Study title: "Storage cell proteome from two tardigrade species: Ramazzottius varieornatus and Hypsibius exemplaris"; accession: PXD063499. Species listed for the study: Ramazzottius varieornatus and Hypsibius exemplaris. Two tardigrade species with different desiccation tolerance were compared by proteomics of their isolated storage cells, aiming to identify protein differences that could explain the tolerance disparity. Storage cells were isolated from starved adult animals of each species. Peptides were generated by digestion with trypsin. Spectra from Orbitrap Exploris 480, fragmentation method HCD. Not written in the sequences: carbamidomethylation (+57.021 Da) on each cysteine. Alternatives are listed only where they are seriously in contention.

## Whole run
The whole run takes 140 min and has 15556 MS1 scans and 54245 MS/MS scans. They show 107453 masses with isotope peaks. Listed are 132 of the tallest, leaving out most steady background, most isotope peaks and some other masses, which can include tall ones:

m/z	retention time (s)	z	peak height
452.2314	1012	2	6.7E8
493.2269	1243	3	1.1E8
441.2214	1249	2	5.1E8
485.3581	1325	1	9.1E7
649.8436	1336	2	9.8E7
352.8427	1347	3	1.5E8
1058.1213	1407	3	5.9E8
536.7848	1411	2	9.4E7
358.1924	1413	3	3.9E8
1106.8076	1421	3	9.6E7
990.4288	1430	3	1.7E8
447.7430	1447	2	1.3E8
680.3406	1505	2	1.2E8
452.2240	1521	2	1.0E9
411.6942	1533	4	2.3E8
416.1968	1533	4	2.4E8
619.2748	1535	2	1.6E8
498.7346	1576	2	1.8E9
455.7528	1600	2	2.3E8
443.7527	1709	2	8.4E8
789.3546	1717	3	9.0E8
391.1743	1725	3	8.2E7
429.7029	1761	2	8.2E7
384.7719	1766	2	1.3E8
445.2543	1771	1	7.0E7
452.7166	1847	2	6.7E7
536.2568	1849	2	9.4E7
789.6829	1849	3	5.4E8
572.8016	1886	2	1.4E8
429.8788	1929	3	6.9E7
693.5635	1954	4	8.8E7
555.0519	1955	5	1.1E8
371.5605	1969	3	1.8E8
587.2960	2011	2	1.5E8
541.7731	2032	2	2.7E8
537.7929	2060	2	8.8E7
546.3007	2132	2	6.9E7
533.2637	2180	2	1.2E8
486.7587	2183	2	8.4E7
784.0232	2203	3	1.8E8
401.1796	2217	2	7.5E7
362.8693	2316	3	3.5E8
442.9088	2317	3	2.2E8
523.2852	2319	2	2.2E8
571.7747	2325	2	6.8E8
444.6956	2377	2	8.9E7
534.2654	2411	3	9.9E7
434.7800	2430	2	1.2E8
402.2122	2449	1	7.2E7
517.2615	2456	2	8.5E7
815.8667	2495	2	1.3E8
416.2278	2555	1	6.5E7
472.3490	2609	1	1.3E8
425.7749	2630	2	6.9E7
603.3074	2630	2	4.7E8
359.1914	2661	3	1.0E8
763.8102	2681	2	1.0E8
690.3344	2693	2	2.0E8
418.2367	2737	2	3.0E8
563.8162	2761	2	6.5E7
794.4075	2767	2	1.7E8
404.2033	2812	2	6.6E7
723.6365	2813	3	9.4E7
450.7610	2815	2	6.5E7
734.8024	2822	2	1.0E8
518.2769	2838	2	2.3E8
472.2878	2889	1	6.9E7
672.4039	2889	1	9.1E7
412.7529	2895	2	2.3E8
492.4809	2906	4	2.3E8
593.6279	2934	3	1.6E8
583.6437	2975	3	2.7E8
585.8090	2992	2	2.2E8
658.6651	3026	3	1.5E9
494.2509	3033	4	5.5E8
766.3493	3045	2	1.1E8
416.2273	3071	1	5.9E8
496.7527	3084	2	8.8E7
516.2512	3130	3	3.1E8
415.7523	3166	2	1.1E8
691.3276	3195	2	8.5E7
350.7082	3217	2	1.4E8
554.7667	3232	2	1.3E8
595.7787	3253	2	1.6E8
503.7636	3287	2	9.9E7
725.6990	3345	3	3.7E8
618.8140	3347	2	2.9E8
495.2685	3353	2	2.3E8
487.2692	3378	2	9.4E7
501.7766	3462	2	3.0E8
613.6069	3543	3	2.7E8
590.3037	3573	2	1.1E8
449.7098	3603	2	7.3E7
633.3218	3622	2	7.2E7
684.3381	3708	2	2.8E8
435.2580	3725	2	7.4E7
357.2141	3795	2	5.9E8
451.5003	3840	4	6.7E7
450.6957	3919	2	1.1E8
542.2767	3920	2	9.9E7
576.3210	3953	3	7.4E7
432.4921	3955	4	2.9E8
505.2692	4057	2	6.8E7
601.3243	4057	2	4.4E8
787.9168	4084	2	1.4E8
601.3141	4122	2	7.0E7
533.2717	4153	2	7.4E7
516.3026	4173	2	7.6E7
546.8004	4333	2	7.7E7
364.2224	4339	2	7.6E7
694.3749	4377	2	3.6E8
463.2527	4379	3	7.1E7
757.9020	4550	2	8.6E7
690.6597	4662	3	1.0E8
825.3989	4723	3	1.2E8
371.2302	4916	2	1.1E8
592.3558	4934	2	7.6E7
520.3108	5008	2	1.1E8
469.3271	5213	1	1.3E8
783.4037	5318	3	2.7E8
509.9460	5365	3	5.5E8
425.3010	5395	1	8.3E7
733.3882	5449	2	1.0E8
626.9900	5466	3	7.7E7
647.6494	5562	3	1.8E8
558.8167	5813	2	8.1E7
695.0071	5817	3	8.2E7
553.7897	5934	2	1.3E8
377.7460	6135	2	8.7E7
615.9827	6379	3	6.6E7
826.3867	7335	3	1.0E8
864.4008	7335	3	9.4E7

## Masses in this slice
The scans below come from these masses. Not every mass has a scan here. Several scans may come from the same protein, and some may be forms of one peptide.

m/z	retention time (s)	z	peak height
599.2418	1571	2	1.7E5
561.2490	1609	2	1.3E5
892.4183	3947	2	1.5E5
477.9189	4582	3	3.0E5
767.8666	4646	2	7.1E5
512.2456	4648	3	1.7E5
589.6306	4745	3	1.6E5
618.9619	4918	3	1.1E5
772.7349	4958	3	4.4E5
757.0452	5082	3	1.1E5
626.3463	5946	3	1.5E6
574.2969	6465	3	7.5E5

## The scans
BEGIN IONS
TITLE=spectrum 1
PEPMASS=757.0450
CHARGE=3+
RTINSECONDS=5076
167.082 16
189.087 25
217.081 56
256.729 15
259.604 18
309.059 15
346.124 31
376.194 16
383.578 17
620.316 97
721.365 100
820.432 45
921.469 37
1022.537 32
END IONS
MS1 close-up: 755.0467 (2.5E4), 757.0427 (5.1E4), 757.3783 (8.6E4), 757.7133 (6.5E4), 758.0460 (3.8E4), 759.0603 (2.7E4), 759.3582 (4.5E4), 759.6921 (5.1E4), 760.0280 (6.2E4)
Peptide: TDEPSTVTITTTTTVTPFSNR
Conf.: good, 90%
Other contenders: none found
Matched peaks:
* 721.365 = y6
* 620.316 = y5
* 217.081 = b2
* 820.432 = y7
* 921.469 = y8
* 1022.537 = y9
* 346.124 = b3
* 189.087 = a2
* 376.194 = y3

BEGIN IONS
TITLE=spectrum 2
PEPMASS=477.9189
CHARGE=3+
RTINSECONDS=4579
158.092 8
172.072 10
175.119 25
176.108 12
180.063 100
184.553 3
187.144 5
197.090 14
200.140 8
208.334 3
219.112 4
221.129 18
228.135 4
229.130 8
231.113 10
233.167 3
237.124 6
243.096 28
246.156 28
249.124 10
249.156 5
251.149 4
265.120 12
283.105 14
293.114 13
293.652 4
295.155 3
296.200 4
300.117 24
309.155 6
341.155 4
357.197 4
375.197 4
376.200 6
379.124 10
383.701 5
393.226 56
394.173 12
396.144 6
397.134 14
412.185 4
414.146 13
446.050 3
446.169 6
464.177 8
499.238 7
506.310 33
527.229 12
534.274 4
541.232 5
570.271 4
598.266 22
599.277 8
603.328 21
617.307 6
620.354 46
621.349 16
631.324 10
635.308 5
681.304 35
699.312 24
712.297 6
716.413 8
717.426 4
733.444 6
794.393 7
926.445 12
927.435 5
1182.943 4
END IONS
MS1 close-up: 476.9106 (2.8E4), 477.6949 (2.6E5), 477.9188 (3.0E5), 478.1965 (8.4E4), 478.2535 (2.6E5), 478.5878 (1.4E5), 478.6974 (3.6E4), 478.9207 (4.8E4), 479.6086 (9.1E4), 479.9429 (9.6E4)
Peptide: M(+15.99)EHLATLNLFAR
Conf.: firm, 99%
Other contenders: none found
Matched peaks:
* 393.226 = y3
* 620.354 = y5
* 681.304 = b6-H2O
* 506.310 = y4
* 246.156 = y2
* 175.119 = y1
* 699.312 = b6
* 598.266 = b5
* 603.328 = y5-NH3
* 414.146 = b3
* 527.229 = b4
* 926.445 = b8
* 716.413 = y6-NH3
* 200.140 = LN-CO internal
* 158.092 = y1-NH3
* 229.130 = y2-NH3
* 499.238 = a4
* 794.393 = b7-H2O
* 733.444 = y6
* 376.200 = y3-NH3
* 228.135 = LN internal
* 251.149 = HL internal
* 341.155 = b6-H2O^2
* 570.271 = a5
* 219.112 = FA internal

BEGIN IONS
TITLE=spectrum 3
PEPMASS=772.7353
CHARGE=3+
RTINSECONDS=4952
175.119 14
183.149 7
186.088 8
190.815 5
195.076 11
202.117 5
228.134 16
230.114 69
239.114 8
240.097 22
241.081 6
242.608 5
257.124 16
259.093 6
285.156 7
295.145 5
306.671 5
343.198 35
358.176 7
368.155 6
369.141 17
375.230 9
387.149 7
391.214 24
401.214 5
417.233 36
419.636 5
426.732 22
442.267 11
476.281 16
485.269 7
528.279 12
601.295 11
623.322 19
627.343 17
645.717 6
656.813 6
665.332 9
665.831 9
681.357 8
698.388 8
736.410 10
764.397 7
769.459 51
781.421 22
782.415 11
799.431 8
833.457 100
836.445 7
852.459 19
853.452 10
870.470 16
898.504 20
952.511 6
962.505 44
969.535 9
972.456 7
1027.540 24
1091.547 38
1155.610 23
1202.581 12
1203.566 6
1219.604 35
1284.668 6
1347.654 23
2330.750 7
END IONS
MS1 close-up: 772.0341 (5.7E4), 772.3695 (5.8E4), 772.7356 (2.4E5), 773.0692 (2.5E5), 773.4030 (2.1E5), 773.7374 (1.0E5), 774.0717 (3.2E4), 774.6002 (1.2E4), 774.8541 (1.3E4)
Peptide: TQLVNAATAVQQEEPIM(+15.99)TSLR
Conf.: firm, 99%
Other contenders: none found
Matched peaks:
* 833.457 = y7
* 230.114 = b2
* 769.459 = y7-CH4SO
* 962.505 = y8
* 1091.547 = y9
* 417.233 = y7^2
* 1219.604 = y10
* 343.198 = b3
* 1027.540 = y9-CH4SO
* 1155.610 = y10-CH4SO
* 1347.654 = y11
* 781.421 = b8-H2O
* 898.504 = y8-CH4SO
* 623.322 = y5
* 852.459 = b9-H2O
* 627.343 = b6
* 369.141 = QEE-H2O internal
* 228.134 = VQ internal
* 870.470 = b9
* 476.281 = y4
* 257.124 = QQ internal
* 175.119 = y1
* 1202.581 = y10-NH3
* 782.415 = b8-NH3
* 601.295 = y10-H2O^2
* 442.267 = b4
* 853.452 = b9-NH3
* 736.410 = y6
* 969.535 = b10
* 665.831 = y11-NH3^2
* 375.230 = y3
* 665.332 = y11-H2O^2
* 681.357 = b7-NH3
* 186.088 = NA internal
* 799.431 = b8
* 698.388 = b7
* 387.149 = QEE internal
* 285.156 = VNA internal
* 952.511 = b10-NH3
* 241.081 = EE-H2O internal
* 259.093 = EE internal
* 202.117 = a2

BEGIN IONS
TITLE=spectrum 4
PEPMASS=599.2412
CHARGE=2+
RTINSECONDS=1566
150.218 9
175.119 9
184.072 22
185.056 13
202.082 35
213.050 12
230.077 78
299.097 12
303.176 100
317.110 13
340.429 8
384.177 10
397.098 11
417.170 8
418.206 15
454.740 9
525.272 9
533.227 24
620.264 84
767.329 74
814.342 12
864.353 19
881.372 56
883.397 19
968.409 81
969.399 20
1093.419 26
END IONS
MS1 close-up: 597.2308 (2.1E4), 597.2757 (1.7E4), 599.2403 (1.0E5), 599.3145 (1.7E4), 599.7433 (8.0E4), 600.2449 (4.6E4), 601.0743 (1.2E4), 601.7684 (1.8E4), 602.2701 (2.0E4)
Peptide: NDSNFSDDQR
Conf.: firm, 99%
Other contenders: none found
Matched peaks:
* 303.176 = y2
* 620.264 = y5
* 968.409 = y8
* 230.077 = b2
* 767.329 = y6
* 881.372 = y7
* 202.082 = a2
* 533.227 = y4
* 864.353 = y7-NH3
* 418.206 = y3
* 317.110 = b3
* 213.050 = b2-NH3
* 299.097 = b3-H2O
* 384.177 = y6^2
* 175.119 = y1

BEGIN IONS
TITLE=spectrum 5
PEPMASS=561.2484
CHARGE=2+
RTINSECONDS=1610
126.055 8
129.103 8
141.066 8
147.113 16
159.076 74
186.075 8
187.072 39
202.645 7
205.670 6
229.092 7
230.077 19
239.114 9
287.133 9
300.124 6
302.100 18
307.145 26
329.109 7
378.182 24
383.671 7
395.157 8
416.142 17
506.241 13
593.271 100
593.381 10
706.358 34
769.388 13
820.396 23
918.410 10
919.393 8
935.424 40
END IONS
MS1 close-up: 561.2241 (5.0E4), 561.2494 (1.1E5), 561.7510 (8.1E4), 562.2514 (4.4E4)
Peptide: DADNISQACK
Conf.: firm, 99%
Other contenders: none found
Matched peaks:
* 593.271 = y5
* 159.076 = a2
* 935.424 = y8
* 187.072 = b2
* 706.358 = y6
* 307.145 = y2
* 378.182 = y3
* 820.396 = y7
* 230.077 = DN internal
* 302.100 = b3
* 416.142 = b4
* 147.113 = y1
* 506.241 = y4
* 918.410 = y8-NH3
* 129.103 = y1-H2O

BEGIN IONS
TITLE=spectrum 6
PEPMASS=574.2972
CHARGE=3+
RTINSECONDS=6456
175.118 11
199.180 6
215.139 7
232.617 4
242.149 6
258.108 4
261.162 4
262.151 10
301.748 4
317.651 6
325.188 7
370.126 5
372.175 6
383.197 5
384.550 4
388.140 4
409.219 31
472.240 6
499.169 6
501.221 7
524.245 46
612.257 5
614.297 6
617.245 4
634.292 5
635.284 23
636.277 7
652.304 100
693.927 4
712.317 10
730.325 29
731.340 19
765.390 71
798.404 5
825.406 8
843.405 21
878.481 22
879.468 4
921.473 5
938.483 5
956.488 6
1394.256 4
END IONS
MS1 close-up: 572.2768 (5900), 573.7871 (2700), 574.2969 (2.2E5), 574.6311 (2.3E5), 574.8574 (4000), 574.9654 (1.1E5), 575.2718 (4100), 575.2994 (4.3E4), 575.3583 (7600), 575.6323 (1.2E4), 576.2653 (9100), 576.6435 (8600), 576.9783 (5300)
Peptide: LTQEEELLLQDFSR
Conf.: firm, 99%
Other contenders: none found
Matched peaks:
* 652.304 = y5
* 765.390 = y6
* 524.245 = y4
* 409.219 = y3
* 730.325 = b6
* 635.284 = y5-NH3
* 878.481 = y7
* 843.405 = b7
* 175.118 = y1
* 712.317 = b6-H2O
* 262.151 = y2
* 825.406 = b7-H2O
* 325.188 = b3-H2O
* 501.221 = EEEL internal
* 215.139 = b2
* 956.488 = b8
* 317.651 = y5-H2O^2
* 372.175 = EEL internal
* 242.149 = LQ internal
* 472.240 = b4
* 383.197 = y6^2
* 938.483 = b8-H2O
* 634.292 = y5-H2O
* 258.108 = QE internal

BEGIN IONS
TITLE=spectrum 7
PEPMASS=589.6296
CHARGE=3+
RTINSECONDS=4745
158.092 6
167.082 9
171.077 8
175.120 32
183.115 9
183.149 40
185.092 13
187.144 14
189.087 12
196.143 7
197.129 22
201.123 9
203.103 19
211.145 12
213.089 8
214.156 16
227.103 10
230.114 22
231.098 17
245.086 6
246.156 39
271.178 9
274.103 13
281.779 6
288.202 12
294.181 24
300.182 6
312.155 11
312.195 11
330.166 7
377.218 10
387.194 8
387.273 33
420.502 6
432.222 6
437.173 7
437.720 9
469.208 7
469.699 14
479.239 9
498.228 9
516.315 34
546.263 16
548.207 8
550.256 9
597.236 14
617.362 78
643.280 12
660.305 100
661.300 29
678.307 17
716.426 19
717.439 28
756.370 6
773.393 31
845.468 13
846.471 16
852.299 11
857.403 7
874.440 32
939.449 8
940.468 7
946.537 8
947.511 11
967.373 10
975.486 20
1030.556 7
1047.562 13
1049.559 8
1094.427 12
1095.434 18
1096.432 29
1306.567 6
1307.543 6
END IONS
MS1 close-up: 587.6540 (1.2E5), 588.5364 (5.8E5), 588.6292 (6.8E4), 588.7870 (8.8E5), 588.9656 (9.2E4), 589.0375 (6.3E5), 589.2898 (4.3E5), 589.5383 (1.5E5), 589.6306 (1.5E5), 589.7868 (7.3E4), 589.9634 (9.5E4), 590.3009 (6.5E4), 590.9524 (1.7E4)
Peptide: QISADYLTTINNADAR picked at isotope +1
Conf.: firm, 99%
Other contenders: none found
Matched peaks:
* 660.305 = y6
* 246.156 = y2
* 874.440 = y8
* 175.120 = y1
* 773.393 = y7
* 975.486 = y9
* 678.307 = b6
* 214.156 = a2
* 546.263 = y5
* 274.103 = SAD internal
* 643.280 = y6-NH3
* 312.155 = b3-NH3
* 437.720 = y8^2
* 479.239 = y9-H2O^2
* 498.228 = b5-NH3
* 387.194 = y7^2
* 857.403 = y8-NH3
* 756.370 = y7-NH3
* 158.092 = y1-NH3
* 432.222 = y4

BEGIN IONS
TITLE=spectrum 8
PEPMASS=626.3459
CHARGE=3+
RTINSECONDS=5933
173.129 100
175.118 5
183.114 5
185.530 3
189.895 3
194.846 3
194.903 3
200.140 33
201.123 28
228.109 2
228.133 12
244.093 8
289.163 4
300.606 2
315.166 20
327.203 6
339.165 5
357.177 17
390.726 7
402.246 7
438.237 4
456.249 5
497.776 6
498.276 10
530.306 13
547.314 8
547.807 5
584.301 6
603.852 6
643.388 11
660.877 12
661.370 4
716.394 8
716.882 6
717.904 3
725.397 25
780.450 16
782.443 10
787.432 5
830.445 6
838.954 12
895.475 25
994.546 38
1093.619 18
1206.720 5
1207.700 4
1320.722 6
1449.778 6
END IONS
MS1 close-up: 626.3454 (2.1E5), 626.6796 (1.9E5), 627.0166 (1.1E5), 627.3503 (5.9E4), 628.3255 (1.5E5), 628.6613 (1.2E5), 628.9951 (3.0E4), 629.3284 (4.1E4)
Peptide: SLNIENLVVDHIQINR
Conf.: firm, 99%
Other contenders: none found
Matched peaks:
* 173.129 = a2
* 994.546 = y8
* 200.140 = LN-CO internal
* 201.123 = b2
* 725.397 = y12^2
* 895.475 = y7
* 315.166 = b3
* 1093.619 = y9
* 357.177 = NIE internal
* 780.450 = y6
* 530.306 = y4
* 838.954 = y14^2
* 228.133 = LN internal
* 660.877 = y11^2
* 643.388 = y5
* 244.093 = EN internal
* 716.394 = y12-H2O^2
* 547.314 = y9^2
* 402.246 = y3
* 390.726 = y6^2
* 716.882 = y12-NH3^2
* 327.203 = NLV internal
* 830.445 = y14-NH3^2
* 497.776 = y8^2
* 1320.722 = y11
* 1449.778 = y12
* 603.852 = y10^2
* 456.249 = ENLV internal
* 175.118 = y1
* 339.165 = NIE-H2O internal
* 183.114 = b2-H2O
* 289.163 = y2

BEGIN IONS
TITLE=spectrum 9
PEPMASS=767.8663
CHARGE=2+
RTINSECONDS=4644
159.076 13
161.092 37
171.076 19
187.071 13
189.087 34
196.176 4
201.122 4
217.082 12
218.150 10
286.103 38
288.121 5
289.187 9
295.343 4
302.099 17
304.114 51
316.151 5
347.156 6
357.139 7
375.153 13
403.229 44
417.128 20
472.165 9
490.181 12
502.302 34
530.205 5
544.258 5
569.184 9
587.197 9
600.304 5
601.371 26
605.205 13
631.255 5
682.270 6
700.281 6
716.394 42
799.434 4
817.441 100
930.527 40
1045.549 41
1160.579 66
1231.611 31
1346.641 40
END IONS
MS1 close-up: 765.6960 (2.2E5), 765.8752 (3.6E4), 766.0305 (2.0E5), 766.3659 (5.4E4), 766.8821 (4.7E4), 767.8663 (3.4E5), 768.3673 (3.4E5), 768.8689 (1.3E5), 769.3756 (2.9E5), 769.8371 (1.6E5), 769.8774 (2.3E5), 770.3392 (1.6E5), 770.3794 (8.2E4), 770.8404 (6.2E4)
Peptide: STDADDLTDVVNAAK
Conf.: firm, 99%
Other contenders: none found
Matched peaks:
* 817.441 = y8
* 1160.579 = y11
* 304.114 = b3
* 403.229 = y4
* 716.394 = y7
* 1045.549 = y10
* 1346.641 = y13
* 930.527 = y9
* 286.103 = b3-H2O
* 161.092 = a2
* 502.302 = y5
* 189.087 = b2
* 1231.611 = y12
* 601.371 = y6
* 417.128 = DADD internal
* 171.076 = b2-H2O
* 302.099 = DAD internal
* 375.153 = b4
* 605.205 = b6
* 187.071 = DA internal
* 159.076 = DA-CO internal
* 217.082 = TD internal
* 490.181 = b5
* 218.150 = y2
* 587.197 = b6-H2O
* 472.165 = b5-H2O
* 289.187 = y3
* 357.139 = b4-H2O
* 700.281 = b7-H2O
* 347.156 = a4
* 316.151 = TDV internal
* 288.121 = TDA internal
* 201.122 = y2-NH3
* 799.434 = y8-H2O

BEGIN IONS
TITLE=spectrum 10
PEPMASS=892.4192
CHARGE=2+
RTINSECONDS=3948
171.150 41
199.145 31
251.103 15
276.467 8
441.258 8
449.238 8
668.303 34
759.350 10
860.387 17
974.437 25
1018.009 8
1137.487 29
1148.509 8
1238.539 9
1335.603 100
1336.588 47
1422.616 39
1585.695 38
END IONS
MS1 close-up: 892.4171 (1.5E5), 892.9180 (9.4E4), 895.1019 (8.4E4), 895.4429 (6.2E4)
Peptide: VVYSPTYNTYNSYGR
Conf.: firm, 99%
Other contenders: none found
Matched peaks:
* 1335.603 = y11
* 171.150 = a2
* 1422.616 = y12
* 1585.695 = y13
* 668.303 = y11^2
* 199.145 = b2
* 1137.487 = y9
* 974.437 = y8
* 860.387 = y7
* 251.103 = YS internal
* 759.350 = y6
* 1238.539 = y10
* 449.238 = b4

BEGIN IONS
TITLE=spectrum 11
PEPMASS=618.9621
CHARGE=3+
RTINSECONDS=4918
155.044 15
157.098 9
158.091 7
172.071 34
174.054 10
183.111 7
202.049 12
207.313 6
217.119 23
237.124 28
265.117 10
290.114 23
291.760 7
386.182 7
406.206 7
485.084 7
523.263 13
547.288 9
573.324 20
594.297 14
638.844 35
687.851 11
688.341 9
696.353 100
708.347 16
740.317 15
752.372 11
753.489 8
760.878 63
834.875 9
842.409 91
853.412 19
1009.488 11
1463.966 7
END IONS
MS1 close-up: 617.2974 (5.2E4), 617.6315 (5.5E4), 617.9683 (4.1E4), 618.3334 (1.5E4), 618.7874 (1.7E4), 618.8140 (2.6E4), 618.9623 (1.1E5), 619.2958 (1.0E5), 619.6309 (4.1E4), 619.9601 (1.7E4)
Peptide: GNYEDALRDLNAYNAR
Conf.: good, 90%
Other contenders: none found
Matched peaks:
* 696.353 = y12^2
* 842.409 = y14^2
* 760.878 = y13^2
* 638.844 = y11^2
* 172.071 = b2
* 708.347 = y6
* 155.044 = b2-NH3
* 594.297 = y5
* 523.263 = y4
* 687.851 = y12-NH3^2
* 752.372 = y13-NH3^2
* 158.091 = y1-NH3

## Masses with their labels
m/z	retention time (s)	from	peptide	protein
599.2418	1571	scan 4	NDSNFSDDQR	SH3 domain-containing protein (A0A1D1VK16)
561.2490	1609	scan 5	DADNISQACK	Large ribosomal subunit protein uL22 (A0A1D1VUZ2)
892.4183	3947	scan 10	VVYSPTYNTYNSYGR	Uncharacterized protein (A0A1D1UCU9)
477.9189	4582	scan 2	M(+15.99)EHLATLNLFAR	Uncharacterized protein (A0A1D1UCU9)
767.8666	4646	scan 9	STDADDLTDVVNAAK	Uncharacterized protein (A0A1D1UCU9)
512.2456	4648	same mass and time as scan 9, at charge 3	STDADDLTDVVNAAK	Uncharacterized protein (A0A1D1UCU9)
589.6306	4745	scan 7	QISADYLTTINNADAR picked at isotope +1	SH3 domain-containing protein (A0A1D1VK16)
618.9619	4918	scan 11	GNYEDALRDLNAYNAR	SH3 domain-containing protein (A0A1D1VK16)
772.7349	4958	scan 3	TQLVNAATAVQQEEPIM(+15.99)TSLR	Uncharacterized protein (A0A1D1UCU9)
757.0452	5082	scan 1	TDEPSTVTITTTTTVTPFSNR	SH3 domain-containing protein (A0A1D1VK16)
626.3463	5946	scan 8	SLNIENLVVDHIQINR	Large ribosomal subunit protein uL22 (A0A1D1VUZ2)
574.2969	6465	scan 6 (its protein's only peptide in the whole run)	LTQEEELLLQDFSR	Translocon-associated protein subunit gamma (A0A1D1W026) (rests on one peptide)

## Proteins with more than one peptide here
- Scans 1, 4, 7 and 11: 4 peptides of SH3 domain-containing protein (RvY_09928-1, A0A1D1VK16). These scans cover residues 176-185, 204-219, 263-278 and 335-355 of its 468 residues.
- Scans 2, 3, 9 and 10: 4 peptides of Uncharacterized protein (RvY_00459, A0A1D1UCU9). These scans cover residues 304-318, 549-569, 579-593 and 658-669 of its 737 residues.
- Scans 5 and 8: 2 peptides of Large ribosomal subunit protein uL22 (RvY_13994-1, A0A1D1VUZ2). These scans cover residues 7-16 and 106-121 of its 186 residues.